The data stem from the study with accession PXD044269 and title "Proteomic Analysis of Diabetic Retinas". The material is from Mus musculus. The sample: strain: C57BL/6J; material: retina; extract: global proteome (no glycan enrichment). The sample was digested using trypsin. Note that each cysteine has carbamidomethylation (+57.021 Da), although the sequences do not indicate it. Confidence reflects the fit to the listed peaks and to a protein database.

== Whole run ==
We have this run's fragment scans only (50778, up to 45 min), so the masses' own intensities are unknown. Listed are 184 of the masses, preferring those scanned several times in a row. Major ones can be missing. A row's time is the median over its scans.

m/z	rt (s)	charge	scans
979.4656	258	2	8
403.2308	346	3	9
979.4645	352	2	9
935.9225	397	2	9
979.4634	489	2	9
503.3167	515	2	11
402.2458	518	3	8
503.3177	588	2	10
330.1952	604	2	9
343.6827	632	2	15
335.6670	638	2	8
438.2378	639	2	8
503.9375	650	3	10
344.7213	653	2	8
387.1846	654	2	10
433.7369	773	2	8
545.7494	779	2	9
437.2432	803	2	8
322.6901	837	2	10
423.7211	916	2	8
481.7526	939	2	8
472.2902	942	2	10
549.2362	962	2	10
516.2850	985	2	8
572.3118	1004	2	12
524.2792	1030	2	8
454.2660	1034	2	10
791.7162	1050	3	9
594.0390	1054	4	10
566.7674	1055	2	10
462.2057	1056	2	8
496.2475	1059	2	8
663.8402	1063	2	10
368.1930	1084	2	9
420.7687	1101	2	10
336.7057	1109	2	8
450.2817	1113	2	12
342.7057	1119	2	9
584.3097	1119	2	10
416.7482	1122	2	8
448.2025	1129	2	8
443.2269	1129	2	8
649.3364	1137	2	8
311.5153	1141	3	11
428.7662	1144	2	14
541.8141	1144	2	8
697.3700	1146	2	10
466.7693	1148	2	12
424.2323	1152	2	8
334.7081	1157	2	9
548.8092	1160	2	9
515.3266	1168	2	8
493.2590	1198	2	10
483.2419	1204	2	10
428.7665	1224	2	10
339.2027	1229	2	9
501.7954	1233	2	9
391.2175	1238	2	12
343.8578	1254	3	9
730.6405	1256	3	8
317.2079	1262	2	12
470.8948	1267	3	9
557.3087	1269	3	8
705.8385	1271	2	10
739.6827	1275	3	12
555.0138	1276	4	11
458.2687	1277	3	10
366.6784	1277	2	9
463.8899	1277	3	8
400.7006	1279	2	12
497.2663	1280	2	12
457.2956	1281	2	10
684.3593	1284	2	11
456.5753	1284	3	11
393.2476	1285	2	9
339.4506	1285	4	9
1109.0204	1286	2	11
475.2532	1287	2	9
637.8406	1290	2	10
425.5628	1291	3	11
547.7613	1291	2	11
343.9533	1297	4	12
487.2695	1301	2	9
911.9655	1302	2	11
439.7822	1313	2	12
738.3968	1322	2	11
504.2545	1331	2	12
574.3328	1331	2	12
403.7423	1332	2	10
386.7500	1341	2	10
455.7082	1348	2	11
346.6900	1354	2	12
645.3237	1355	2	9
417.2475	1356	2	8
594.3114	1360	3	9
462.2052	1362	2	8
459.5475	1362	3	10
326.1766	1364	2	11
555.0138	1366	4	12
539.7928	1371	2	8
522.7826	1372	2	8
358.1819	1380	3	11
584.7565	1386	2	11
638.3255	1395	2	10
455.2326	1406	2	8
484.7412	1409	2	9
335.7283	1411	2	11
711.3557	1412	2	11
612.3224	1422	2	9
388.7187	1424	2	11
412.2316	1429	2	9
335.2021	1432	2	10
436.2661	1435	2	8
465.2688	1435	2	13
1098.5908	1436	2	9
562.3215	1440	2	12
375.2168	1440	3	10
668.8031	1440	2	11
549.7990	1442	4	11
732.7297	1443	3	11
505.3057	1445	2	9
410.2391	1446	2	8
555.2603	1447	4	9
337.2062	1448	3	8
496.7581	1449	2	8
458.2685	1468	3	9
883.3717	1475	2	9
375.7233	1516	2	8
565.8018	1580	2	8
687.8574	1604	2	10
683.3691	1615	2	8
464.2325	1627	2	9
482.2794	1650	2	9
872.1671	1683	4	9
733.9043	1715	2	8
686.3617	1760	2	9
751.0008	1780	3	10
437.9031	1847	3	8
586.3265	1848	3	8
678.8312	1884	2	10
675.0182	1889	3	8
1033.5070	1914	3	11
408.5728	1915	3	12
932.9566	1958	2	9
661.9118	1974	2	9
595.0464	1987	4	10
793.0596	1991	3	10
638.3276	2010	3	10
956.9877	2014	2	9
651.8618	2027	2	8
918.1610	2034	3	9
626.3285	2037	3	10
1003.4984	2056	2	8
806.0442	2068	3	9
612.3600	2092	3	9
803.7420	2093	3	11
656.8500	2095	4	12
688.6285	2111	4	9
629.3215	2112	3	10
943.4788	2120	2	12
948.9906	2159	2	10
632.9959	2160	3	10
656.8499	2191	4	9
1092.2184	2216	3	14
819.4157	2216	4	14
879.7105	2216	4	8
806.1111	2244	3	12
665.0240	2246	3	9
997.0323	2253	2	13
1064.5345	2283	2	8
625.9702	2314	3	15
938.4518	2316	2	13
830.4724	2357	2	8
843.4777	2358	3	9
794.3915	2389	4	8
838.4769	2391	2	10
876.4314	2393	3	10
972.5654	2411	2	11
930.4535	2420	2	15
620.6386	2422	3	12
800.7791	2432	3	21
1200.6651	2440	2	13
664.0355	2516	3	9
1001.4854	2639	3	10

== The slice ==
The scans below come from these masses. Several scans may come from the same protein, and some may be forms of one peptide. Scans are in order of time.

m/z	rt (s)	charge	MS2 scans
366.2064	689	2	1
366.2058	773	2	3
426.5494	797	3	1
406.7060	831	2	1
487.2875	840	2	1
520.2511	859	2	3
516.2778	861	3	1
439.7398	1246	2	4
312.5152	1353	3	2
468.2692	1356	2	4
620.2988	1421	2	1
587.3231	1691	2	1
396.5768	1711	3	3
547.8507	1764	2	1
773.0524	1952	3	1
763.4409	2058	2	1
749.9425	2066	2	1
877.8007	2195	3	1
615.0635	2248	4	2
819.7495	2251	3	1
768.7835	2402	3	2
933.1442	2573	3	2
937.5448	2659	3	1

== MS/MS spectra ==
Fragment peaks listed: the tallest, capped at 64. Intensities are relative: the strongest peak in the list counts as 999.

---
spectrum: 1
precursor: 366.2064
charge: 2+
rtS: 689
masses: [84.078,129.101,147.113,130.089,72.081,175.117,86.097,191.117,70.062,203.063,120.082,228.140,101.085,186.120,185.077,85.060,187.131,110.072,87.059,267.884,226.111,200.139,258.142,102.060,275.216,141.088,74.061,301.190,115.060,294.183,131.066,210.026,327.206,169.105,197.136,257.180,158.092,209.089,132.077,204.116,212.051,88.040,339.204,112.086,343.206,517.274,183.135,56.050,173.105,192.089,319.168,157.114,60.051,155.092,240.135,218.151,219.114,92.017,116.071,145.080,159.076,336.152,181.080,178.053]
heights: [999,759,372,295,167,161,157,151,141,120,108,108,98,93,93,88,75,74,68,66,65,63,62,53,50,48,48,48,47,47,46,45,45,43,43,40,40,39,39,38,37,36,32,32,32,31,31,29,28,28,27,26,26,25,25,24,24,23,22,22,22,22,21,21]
What it could be: no confident match

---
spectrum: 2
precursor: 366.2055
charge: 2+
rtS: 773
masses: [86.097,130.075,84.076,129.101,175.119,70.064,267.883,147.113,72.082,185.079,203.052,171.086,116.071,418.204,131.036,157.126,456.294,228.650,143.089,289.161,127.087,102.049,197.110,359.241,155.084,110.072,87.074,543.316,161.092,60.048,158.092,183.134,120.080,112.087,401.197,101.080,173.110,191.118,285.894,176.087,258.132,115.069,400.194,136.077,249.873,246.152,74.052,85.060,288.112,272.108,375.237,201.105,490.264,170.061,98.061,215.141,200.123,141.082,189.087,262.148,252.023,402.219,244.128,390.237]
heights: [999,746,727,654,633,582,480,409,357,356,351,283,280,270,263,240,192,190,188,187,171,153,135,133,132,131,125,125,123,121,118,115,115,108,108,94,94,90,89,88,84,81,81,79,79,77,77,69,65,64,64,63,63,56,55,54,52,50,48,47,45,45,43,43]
What it could be:
- STSPLAR, probability 98%
Source protein: Cone cGMP-specific 3',5'-cyclic phosphodiesterase subunit alpha' (Pde6c, Q91ZQ1)
Peak labels:
175.12 y1
246.15 y2
359.24 y3
456.29 y4
228.65 y4²⁺
543.32 y5
189.09 b2
158.09 y1-NH3
161.09 a2
70.06 P immonium
86.10 L/I immonium
112.09 R-NH3 immonium

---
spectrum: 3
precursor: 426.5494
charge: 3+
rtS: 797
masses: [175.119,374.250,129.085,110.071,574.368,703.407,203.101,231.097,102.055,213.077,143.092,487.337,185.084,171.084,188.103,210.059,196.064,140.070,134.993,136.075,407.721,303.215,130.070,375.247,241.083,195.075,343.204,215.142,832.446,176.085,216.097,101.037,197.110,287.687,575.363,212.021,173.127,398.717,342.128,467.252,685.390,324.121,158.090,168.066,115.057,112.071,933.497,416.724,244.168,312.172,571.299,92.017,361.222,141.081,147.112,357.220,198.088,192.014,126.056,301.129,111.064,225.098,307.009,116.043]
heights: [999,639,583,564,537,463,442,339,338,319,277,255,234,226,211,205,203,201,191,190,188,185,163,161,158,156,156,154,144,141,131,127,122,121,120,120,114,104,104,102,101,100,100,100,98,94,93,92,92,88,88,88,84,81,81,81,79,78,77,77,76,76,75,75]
What it could be:
- NTETEESLAKR, probability 99%
Source protein: Guanylate kinase (Guk1, Q64520)
Peak labels:
175.12 y1
303.22 y2
374.25 y3
487.34 y4
244.17 y4²⁺
574.37 y5
287.69 y5²⁺
703.41 y6
832.45 y7
416.72 y7²⁺
933.50 y8
467.25 y8²⁺
216.10 b2
158.09 y1-NH3
357.22 y3-NH3
685.39 y6-H2O
343.20 y6-H2O²⁺
407.72 y7-H2O²⁺
198.09 b2-H2O
188.10 a2
102.06 E immonium

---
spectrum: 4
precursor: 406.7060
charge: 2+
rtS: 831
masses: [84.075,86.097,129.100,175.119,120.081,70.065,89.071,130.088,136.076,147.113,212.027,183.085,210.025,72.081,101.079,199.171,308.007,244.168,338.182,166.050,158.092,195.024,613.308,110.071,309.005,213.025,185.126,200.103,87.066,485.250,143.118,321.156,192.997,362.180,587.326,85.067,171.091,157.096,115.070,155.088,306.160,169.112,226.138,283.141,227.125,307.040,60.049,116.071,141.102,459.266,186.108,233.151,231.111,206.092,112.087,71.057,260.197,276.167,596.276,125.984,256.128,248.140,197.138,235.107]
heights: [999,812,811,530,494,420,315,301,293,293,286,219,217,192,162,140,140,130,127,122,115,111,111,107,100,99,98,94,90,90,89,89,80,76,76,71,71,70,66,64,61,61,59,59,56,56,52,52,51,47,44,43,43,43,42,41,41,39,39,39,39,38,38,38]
What it could be: none found

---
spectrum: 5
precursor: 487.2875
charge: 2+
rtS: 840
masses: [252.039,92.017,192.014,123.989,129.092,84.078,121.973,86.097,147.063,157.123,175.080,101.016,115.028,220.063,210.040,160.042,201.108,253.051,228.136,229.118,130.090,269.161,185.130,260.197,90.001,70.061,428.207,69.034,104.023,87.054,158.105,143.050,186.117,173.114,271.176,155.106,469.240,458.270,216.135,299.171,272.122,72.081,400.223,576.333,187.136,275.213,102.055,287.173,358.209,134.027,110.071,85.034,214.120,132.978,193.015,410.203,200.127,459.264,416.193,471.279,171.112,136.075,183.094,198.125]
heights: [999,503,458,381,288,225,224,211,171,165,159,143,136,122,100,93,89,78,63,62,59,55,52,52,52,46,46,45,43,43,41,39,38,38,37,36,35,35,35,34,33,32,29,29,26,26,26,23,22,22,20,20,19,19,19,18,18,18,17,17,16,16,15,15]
What it could be:
- ALNVSDVKK, probability 90%
Source protein: Cone cGMP-specific 3',5'-cyclic phosphodiesterase subunit alpha' (Pde6c, Q91ZQ1)
Peak labels:
275.21 y2
576.33 y5
185.13 b2
299.17 b3
271.18 a3
72.08 V immonium
86.10 L/I immonium
87.05 N immonium

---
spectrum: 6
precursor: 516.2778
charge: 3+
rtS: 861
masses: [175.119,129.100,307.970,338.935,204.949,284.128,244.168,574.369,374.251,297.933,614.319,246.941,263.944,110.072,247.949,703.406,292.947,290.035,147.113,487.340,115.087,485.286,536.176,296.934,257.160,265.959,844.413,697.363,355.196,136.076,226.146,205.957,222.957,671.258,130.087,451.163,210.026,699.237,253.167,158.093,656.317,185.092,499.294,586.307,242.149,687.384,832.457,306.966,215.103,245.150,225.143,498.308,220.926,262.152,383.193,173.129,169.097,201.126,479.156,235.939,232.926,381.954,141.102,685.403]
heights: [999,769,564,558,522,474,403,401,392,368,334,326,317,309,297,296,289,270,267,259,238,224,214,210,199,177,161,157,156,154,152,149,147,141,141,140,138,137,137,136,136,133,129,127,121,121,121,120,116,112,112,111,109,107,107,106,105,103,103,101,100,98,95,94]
Compared with scan 3, this peptide measures about 269.19 Da heavier. Recurring here: scan 3's y1, y3, y4, y4²⁺, y5, y6 and y7. Moved by the same mass: that scan's b2 to 485.29 (b4 here).
What it could be:
- LRNTETEESLAKR, probability 99%
Source protein: Guanylate kinase (Guk1, Q64520)
Peak labels:
175.12 y1
374.25 y3
487.34 y4
244.17 y4²⁺
574.37 y5
703.41 y6
832.46 y7
485.29 b4
614.32 b5
844.41 b7
158.09 y1-NH3
685.40 y6-H2O
253.17 b2-NH3
697.36 b6-H2O

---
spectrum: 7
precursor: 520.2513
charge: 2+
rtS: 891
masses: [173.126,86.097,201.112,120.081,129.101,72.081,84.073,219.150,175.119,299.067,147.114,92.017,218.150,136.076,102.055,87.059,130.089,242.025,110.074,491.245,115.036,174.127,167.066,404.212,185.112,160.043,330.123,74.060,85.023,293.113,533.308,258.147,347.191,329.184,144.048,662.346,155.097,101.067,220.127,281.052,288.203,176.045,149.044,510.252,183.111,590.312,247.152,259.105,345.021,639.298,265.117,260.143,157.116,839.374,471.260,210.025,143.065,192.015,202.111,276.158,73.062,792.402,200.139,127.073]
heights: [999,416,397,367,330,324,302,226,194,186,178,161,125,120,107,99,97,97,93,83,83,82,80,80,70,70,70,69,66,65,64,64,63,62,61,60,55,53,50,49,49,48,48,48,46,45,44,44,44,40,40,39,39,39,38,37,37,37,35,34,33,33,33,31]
What it could be:
- SLAEEYEAK, probability 99%
Source protein: Cone cGMP-specific 3',5'-cyclic phosphodiesterase subunit alpha' (Pde6c, Q91ZQ1)
Peak labels:
147.11 y1
218.15 y2
347.19 y3
510.25 y4
639.30 y5
839.37 y7
129.10 y1-H2O
200.14 y2-H2O
329.18 y3-H2O
183.11 b2-H2O
173.13 a2
86.10 L/I immonium
102.06 E immonium
136.08 Y immonium
174.13 a2+i

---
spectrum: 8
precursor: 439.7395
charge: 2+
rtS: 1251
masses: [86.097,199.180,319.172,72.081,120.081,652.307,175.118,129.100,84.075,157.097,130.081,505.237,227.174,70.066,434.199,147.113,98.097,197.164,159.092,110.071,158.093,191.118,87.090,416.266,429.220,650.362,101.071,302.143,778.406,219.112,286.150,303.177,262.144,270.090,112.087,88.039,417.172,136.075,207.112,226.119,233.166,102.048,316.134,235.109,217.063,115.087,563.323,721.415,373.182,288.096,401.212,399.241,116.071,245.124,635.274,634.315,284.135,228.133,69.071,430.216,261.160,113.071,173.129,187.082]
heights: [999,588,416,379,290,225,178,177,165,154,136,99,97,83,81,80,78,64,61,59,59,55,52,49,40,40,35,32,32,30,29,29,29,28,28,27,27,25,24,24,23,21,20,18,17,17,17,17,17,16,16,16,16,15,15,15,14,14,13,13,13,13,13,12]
What it could be:
- LIFADGSR, probability 99%
Source protein: Phosphoglucomutase-1 (Pgm1, Q9D0F9)
Peak labels:
175.12 y1
319.17 y3
434.20 y4
505.24 y5
652.31 y6
227.17 b2
158.09 y1-NH3
245.12 y2-NH3
302.14 y3-NH3
417.17 y4-NH3
635.27 y6-NH3
199.18 a2
191.12 internal FA-CO
219.11 internal FA
233.17 internal IF-CO
261.16 internal IF
86.10 L/I immonium
88.04 D immonium
112.09 R-NH3 immonium
120.08 F immonium

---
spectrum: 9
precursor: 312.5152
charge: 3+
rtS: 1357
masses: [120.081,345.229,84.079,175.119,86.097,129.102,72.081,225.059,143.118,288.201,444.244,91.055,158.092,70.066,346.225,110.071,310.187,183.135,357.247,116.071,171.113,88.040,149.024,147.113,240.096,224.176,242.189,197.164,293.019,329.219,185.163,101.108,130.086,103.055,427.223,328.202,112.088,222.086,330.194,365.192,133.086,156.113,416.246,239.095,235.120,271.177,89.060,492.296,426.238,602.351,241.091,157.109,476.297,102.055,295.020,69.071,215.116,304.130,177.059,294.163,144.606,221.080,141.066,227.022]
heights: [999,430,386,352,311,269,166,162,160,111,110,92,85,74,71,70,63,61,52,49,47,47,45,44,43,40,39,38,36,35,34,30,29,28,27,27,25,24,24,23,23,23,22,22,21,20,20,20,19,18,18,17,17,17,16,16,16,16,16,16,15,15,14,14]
What it could be:
- KLSDFGIR, probability 99%
Source protein: SUMO-activating enzyme subunit 2 (Uba2, Q9Z1F9)
Peak labels:
175.12 y1
288.20 y2
144.61 y2²⁺
345.23 y3
492.30 y4
242.19 b2
329.22 b3
444.24 b4
157.11 y1-H2O
158.09 y1-NH3
271.18 y2-NH3
328.20 y3-NH3
224.18 b2-H2O
426.24 b4-H2O
427.22 b4-NH3
101.11 a1
143.12 internal GI-CO
171.11 internal GI
84.08 K-NH3 immonium
86.10 L/I immonium
88.04 D immonium
112.09 R-NH3 immonium
120.08 F immonium

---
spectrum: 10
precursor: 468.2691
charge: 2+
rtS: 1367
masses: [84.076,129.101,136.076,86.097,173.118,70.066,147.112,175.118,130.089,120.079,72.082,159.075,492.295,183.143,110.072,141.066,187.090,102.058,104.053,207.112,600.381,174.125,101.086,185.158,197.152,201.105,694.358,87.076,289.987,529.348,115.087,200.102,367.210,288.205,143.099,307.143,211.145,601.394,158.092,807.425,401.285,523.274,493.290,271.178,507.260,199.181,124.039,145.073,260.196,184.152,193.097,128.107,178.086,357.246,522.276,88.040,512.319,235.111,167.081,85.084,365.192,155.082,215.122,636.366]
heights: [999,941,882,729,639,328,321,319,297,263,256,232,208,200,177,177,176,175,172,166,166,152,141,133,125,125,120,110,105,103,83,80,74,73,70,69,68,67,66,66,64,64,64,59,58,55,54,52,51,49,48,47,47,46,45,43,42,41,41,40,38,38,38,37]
The same neutral mass as scan 9, in a different charge state and at about the same time. Shared peaks include that scan's y1, y2 and y4.
What it could be:
- KLSDFGIR, probability 99%
Source protein: SUMO-activating enzyme subunit 2 (Uba2, Q9Z1F9)
Peak labels:
175.12 y1
288.21 y2
492.30 y4
694.36 y6
807.43 y7
158.09 y1-NH3
271.18 y2-NH3
86.10 L/I immonium
88.04 D immonium
120.08 F immonium

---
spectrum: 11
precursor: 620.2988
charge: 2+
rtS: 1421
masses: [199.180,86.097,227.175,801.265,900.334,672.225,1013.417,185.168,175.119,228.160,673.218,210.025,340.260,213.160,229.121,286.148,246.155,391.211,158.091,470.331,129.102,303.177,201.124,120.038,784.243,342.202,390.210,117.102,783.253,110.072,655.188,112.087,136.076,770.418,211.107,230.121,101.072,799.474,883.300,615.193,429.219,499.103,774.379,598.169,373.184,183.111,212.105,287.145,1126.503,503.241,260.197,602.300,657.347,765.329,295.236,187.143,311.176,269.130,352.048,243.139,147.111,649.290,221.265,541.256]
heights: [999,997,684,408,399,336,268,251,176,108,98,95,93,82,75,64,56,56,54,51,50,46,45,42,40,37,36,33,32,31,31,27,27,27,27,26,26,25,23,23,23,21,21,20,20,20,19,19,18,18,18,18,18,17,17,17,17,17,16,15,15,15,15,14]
What it could be: unknown

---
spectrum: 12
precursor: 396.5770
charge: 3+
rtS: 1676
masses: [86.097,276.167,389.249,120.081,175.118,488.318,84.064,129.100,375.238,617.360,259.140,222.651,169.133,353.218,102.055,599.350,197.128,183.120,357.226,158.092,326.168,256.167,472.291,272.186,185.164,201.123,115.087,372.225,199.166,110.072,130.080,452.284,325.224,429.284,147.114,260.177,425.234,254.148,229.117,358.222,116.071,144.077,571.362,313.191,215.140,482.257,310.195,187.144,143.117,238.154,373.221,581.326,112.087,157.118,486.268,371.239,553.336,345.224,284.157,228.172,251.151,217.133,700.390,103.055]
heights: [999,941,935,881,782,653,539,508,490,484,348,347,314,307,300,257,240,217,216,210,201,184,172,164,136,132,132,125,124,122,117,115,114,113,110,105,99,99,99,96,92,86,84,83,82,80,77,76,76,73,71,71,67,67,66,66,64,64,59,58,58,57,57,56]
What it could be:
- FKVPVEVLTR, probability 99%
Source protein: Cone cGMP-specific 3',5'-cyclic phosphodiesterase subunit alpha' (Pde6c, Q91ZQ1)
Peak labels:
175.12 y1
389.25 y3
488.32 y4
617.36 y5
276.17 b2
375.24 b3
472.29 b4
571.36 b5
158.09 y1-NH3
371.24 y3-H2O
372.23 y3-NH3
599.35 y5-H2O
259.14 b2-NH3
357.23 b3-H2O
169.13 internal VP-CO
187.14 internal LT-CO
197.13 internal VP
201.12 internal VE-CO
215.14 internal LT
228.17 internal KV
229.12 internal VE
325.22 internal KVP
326.17 internal PVE
86.10 L/I immonium
102.06 E immonium
112.09 R-NH3 immonium
120.08 F immonium

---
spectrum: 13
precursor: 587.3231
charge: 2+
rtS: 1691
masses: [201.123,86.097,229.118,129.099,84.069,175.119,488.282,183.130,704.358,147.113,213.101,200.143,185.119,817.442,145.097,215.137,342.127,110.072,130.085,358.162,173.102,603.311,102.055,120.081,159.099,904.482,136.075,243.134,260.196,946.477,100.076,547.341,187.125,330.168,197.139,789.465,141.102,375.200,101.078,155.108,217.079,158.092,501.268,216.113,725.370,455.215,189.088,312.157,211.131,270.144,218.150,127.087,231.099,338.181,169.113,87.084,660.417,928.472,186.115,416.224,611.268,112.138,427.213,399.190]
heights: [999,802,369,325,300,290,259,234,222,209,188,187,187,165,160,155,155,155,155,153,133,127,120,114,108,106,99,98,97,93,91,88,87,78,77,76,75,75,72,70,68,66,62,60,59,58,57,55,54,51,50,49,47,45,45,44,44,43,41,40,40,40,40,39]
What it could be:
- ATPDEISSILK, probability 99%
Source protein: Cone cGMP-specific 3',5'-cyclic phosphodiesterase subunit alpha' (Pde6c, Q91ZQ1)
Peak labels:
147.11 y1
260.20 y2
547.34 y5
660.42 y6
789.47 y7
904.48 y8
501.27 y9²⁺
270.14 b3
130.09 y1-NH3
145.10 a2
342.13 internal PDE
86.10 L/I immonium
102.06 E immonium

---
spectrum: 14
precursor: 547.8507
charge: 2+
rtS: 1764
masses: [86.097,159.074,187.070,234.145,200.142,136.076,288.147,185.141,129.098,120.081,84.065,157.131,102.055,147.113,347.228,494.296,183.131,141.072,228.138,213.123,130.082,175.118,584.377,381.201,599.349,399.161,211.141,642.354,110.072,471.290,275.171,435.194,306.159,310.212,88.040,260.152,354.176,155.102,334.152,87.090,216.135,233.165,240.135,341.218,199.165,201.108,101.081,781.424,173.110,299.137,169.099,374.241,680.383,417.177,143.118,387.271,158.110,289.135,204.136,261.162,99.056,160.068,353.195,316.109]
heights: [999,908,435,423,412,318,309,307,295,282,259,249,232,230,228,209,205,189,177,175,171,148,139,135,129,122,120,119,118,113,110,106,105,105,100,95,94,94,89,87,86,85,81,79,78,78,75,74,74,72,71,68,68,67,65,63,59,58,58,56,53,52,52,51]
What it could be:
- NLLAVPIVAGK, probability 99%
Source protein: Cone cGMP-specific 3',5'-cyclic phosphodiesterase subunit alpha' (Pde6c, Q91ZQ1)
Peak labels:
147.11 y1
204.14 y2
275.17 y3
374.24 y4
584.38 y6
228.14 b2
341.22 b3
494.30 b5-NH3
200.14 a2
310.21 internal VPI
86.10 L/I immonium

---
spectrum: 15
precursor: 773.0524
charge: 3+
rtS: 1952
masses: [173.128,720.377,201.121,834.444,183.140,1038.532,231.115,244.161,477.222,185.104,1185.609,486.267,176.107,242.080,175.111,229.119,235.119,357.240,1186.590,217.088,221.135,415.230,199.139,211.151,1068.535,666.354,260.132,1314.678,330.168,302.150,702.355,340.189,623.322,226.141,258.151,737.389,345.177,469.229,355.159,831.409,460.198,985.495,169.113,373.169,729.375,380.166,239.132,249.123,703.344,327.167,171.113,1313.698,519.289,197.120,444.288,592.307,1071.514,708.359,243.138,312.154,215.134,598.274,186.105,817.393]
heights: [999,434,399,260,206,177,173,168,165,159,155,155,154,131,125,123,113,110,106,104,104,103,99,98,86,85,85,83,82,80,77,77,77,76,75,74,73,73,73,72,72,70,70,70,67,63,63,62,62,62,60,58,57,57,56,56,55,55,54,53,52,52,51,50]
What it could be:
- FTASPLEEEKFGFPAFSGISR, probability 90%
Source protein: Biliverdin reductase A (Blvra, Q9CY64)
Peak labels:
519.29 y5
666.35 y6
737.39 y7
834.44 y8
1038.53 y10
1185.61 y11
1313.70 y12
249.12 b2
415.23 y4-NH3
231.12 b2-H2O
302.15 b3-H2O
817.39 b15-H2O²⁺
345.18 internal SGIS
469.23 internal PLEE
598.27 internal PLEEE

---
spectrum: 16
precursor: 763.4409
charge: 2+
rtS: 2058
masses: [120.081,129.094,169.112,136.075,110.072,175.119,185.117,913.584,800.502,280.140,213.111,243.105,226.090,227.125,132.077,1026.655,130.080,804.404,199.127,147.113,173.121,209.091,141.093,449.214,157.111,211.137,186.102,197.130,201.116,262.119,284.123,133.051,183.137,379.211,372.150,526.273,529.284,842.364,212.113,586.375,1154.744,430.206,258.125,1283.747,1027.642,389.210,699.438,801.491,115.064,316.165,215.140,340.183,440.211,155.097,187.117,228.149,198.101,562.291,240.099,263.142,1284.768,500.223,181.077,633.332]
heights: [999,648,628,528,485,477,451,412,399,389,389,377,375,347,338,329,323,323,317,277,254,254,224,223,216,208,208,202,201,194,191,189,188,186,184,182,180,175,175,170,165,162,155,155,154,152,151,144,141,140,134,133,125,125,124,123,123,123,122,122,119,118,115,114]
What it could be:
- NQEQLLTLANILR, probability 99%
Source protein: Heme-binding protein 2 (Hebp2, Q9WU63)
Peak labels:
175.12 y1
586.38 y5
699.44 y6
800.50 y7
913.58 y8
1026.66 y9
1154.74 y10
1283.75 y11
243.11 b2
372.15 b3

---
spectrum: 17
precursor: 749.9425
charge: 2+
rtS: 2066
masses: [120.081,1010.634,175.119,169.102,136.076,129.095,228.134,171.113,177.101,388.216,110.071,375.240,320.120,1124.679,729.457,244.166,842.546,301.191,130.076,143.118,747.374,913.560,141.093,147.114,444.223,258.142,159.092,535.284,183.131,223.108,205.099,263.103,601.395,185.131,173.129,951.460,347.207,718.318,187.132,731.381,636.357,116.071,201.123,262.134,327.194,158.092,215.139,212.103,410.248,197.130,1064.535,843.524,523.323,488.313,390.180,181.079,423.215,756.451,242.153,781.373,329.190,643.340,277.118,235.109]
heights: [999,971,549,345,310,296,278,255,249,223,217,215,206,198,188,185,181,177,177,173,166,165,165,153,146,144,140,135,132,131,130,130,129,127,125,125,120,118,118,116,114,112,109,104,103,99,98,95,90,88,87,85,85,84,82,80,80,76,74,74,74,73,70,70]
What it could be:
- VAGFNPALQLILSR, probability 99%
Source protein: Torsin-1A-interacting protein 2, isoform IFRG15 (Tor1aip2, Q9ER81)
Peak labels:
175.12 y1
729.46 y6
842.55 y7
1010.63 y9
1124.68 y10
171.11 b2
228.13 b3
158.09 y1-NH3
143.12 a2
390.18 internal AGFN
523.32 internal PALQL
120.08 F immonium

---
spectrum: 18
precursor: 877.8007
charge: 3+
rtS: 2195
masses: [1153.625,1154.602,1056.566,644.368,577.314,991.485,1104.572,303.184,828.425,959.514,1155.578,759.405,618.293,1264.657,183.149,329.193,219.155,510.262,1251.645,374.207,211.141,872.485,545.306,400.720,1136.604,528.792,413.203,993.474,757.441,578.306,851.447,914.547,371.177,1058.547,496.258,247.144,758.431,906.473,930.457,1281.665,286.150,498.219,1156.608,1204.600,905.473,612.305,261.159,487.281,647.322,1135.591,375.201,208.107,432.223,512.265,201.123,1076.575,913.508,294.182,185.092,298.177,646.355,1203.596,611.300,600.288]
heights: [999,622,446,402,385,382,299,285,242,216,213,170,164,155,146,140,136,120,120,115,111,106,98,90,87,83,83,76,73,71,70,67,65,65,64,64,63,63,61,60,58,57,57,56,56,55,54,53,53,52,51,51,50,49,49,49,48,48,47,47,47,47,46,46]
What it could be:
- KTDLCPIYIFVQPPSLDVLEQR, probability 99%
Source protein: Guanylate kinase (Guk1, Q64520)
Peak labels:
432.22 y3
545.31 y4
644.37 y5
759.41 y6
872.49 y7
959.51 y8
1056.57 y9
528.79 y9²⁺
1153.63 y10
577.31 y10²⁺
1281.67 y11
618.29 b5
828.43 b7
991.49 b8
496.26 b8²⁺
1104.57 b9
1251.65 b10
286.15 y2-NH3
1135.59 y10-H2O
1136.60 y10-NH3
1264.66 y11-NH3
600.29 b5-H2O
1156.61 b20-NH3²⁺
1076.58 a9
185.09 internal PS
201.12 internal SL
247.14 internal FV
261.16 internal IF
298.18 internal PSL
371.18 internal LCP
374.21 internal PIY
375.20 internal FVQ
413.20 internal PSLD

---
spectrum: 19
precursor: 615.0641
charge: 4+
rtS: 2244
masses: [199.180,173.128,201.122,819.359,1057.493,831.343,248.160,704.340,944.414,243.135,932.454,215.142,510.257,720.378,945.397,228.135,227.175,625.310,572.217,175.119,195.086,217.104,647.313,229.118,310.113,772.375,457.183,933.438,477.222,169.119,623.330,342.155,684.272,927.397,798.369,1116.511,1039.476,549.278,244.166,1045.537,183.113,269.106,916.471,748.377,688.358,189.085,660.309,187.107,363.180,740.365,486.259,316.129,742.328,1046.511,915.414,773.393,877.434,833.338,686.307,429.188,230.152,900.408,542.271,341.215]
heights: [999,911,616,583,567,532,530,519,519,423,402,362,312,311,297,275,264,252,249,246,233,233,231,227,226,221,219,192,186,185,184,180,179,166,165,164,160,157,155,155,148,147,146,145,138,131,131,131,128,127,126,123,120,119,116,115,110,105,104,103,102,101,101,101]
What it could be:
- LLFGHSTEGDILELIDGHFDTK, probability 90%
Source protein: Enolase-phosphatase E1 (Enoph1, Q8BGB7)
Peak labels:
248.16 y2
510.26 y4
647.31 y5
704.34 y6
819.36 y7
932.45 y8
1045.54 y9
227.18 b2
1057.49 b10
230.15 y2-H2O
915.41 y8-NH3
1039.48 b10-H2O
199.18 a2
310.11 internal DGH
342.16 internal FGH
429.19 internal FGHS
457.18 internal DGHF

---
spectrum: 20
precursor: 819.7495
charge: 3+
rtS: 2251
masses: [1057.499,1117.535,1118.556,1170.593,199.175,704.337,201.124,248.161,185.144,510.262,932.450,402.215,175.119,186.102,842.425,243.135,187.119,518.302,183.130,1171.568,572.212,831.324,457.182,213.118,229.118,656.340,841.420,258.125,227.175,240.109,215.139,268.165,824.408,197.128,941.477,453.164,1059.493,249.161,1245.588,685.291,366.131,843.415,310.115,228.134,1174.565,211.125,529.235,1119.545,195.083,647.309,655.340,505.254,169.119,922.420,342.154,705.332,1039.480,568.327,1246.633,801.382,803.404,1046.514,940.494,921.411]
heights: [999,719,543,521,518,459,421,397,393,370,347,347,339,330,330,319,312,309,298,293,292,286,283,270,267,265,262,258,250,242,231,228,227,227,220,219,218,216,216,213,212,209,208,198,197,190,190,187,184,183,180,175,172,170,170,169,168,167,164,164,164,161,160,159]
The same neutral mass as scan 19, at another charge and at about the same time. Recurring here: scan 19's b2, b10, y2, y4, y5, y6 and y8.
What it could be:
- LLFGHSTEGDILELIDGHFDTK, probability 90%
Source protein: Enolase-phosphatase E1 (Enoph1, Q8BGB7)
Peak labels:
248.16 y2
510.26 y4
647.31 y5
704.34 y6
932.45 y8
1174.57 y10
227.18 b2
568.33 b5
1057.50 b10
1170.59 b11
842.43 y15-H2O²⁺
1039.48 b10-H2O
310.12 internal DGH
457.18 internal DGHF

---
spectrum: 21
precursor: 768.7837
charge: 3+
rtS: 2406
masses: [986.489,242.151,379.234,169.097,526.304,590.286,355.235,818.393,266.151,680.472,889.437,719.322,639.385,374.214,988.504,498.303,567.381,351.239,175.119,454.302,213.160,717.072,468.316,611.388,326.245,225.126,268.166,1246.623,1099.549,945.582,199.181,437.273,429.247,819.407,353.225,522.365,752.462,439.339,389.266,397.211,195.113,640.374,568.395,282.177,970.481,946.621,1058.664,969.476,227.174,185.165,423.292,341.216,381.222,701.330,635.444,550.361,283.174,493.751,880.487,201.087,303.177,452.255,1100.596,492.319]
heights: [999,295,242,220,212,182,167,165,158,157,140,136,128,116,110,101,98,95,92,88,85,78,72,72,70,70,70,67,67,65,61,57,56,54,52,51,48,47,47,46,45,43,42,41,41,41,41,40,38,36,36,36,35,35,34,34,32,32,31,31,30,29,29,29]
What it could be:
- LQLVLLPPALFIPAVESEAQR, probability 99%
Source protein: Dipeptidyl peptidase 9 (Dpp9, Q8BVG4)
Peak labels:
175.12 y1
303.18 y2
374.21 y3
590.29 y5
719.32 y6
818.39 y7
889.44 y8
986.49 y9
493.75 y9²⁺
1246.62 y11
242.15 b2
355.24 b3
454.30 b4
567.38 b5
680.47 b6
701.33 y6-H2O
969.48 y9-NH3
225.13 b2-NH3
437.27 b4-NH3
550.36 b5-NH3
169.10 internal PA
185.17 internal LV-CO
195.11 internal PP
199.18 internal LL-CO
201.09 internal EA
213.16 internal LV
227.17 internal LL
266.15 internal PPA
268.17 internal PAV
326.25 internal LVL
341.22 internal QLV
379.23 internal LPPA
429.25 internal PALF
526.30 internal PPALF
639.39 internal PPALFI
970.48 y9-NH3+i

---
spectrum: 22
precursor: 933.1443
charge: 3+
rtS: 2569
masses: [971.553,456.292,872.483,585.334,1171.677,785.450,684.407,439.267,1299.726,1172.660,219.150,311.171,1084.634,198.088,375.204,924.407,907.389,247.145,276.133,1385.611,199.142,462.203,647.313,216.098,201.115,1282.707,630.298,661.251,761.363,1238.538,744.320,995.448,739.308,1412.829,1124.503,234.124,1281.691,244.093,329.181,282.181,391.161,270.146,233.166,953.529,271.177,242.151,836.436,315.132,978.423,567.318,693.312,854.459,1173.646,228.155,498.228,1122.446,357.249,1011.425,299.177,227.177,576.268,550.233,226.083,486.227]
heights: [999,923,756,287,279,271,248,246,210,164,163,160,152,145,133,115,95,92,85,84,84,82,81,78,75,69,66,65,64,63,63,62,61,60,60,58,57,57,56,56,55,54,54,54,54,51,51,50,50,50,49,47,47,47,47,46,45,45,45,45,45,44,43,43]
What it could be:
- VFQSNANYAENFIQSIVSTVEPALR, probability 99%
Source protein: Phosphoglucomutase-1 (Pgm1, Q9D0F9)
Peak labels:
456.29 y4
585.33 y5
684.41 y6
785.45 y7
872.48 y8
971.55 y9
1084.63 y10
1171.68 y11
1299.73 y12
1412.83 y13
247.15 b2
375.20 b3
576.27 b5
647.31 b6
761.36 b7
924.41 b8
995.45 b9
1124.50 b10
1238.54 b11
1385.61 b12
271.18 y2-NH3
439.27 y4-NH3
567.32 y5-H2O
854.46 y8-H2O
953.53 y9-H2O
1281.69 y12-H2O
1282.71 y12-NH3
630.30 b6-NH3
744.32 b7-NH3
907.39 b8-NH3
978.42 b9-NH3
219.15 a2
198.09 internal QS-H2O
216.10 internal QS
226.08 internal EN-H2O
242.15 internal IQ
244.09 internal EN
276.13 internal FQ
282.18 internal PAL
311.17 internal IQS-H2O
315.13 internal AEN
329.18 internal IQS
391.16 internal ENF

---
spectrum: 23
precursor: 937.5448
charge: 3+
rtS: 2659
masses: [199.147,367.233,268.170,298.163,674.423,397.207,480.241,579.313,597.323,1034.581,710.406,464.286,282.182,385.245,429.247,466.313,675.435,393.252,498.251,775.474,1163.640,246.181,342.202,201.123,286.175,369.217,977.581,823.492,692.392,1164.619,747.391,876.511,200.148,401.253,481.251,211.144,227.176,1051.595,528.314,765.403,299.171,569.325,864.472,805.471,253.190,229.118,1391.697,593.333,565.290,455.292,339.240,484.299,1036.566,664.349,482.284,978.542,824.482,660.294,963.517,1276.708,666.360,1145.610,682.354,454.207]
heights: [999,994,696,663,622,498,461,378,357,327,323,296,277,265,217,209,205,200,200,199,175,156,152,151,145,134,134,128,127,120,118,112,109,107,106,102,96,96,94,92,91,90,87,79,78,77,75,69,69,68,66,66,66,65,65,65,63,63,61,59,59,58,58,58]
What it could be:
- VVVSVPAEVTVILLDIEGTTTPIAFVK, probability 90%
Source protein: Enolase-phosphatase E1 (Enoph1, Q8BGB7)
Peak labels:
246.18 y2
393.25 y3
464.29 y4
674.42 y6
775.47 y7
876.51 y8
977.58 y9
1034.58 y10
1163.64 y11
1276.71 y12
199.15 b2
385.25 b4
1145.61 y11-H2O
367.23 b4-H2O
282.18 internal PIA
286.18 internal VVS
342.20 internal LLD
397.21 internal VPAE
429.25 internal PIAF
528.31 internal PIAFV
597.32 internal PAEVTV

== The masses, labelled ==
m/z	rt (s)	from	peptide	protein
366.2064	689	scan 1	not assigned	-
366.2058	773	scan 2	STSPLAR	Pde6c
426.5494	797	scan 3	NTETEESLAKR	Guk1
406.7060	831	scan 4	not assigned	-
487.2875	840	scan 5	ALNVSDVKK	Pde6c
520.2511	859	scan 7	SLAEEYEAK	Pde6c
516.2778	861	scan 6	LRNTETEESLAKR	Guk1
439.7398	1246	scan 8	LIFADGSR	Pgm1
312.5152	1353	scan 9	KLSDFGIR	Uba2
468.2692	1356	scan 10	KLSDFGIR	Uba2
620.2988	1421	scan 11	not assigned	-
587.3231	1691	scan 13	ATPDEISSILK	Pde6c
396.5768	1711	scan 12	FKVPVEVLTR	Pde6c
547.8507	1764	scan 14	NLLAVPIVAGK	Pde6c
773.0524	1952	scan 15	FTASPLEEEKFGFPAFSGISR	Blvra
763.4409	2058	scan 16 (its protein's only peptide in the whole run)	NQEQLLTLANILR	Hebp2 (rests on one peptide)
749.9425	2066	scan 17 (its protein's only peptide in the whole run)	VAGFNPALQLILSR	Tor1aip2 (rests on one peptide)
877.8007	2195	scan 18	KTDLCPIYIFVQPPSLDVLEQR	Guk1
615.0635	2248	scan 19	LLFGHSTEGDILELIDGHFDTK	Enoph1
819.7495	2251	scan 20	LLFGHSTEGDILELIDGHFDTK	Enoph1
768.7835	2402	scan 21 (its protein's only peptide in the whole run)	LQLVLLPPALFIPAVESEAQR	Dpp9 (rests on one peptide)
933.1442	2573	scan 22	VFQSNANYAENFIQSIVSTVEPALR	Pgm1
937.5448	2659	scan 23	VVVSVPAEVTVILLDIEGTTTPIAFVK	Enoph1

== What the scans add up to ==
- Scans 2, 5, 7, 12, 13 and 14: 6 peptides of Cone cGMP-specific 3',5'-cyclic phosphodiesterase subunit alpha' (Pde6c, Q91ZQ1). These scans cover residues 152-160, 178-188, 462-472, 538-547, 617-623 and 814-822 of its 861 residues.
- Scans 3, 6 and 18: 3 peptides of Guanylate kinase (Guk1, Q64520). These scans cover residues 112-133 and 136-148 of its 198 residues.
- Scans 8 and 22: 2 peptides of Phosphoglucomutase-1 (Pgm1, Q9D0F9). These scans cover residues 28-52 and 492-499 of its 562 residues.
- Scans 19, 20 and 23: 2 peptides of Enolase-phosphatase E1 (Enoph1, Q8BGB7). These scans cover residues 2-28 and 159-180 of its 257 residues.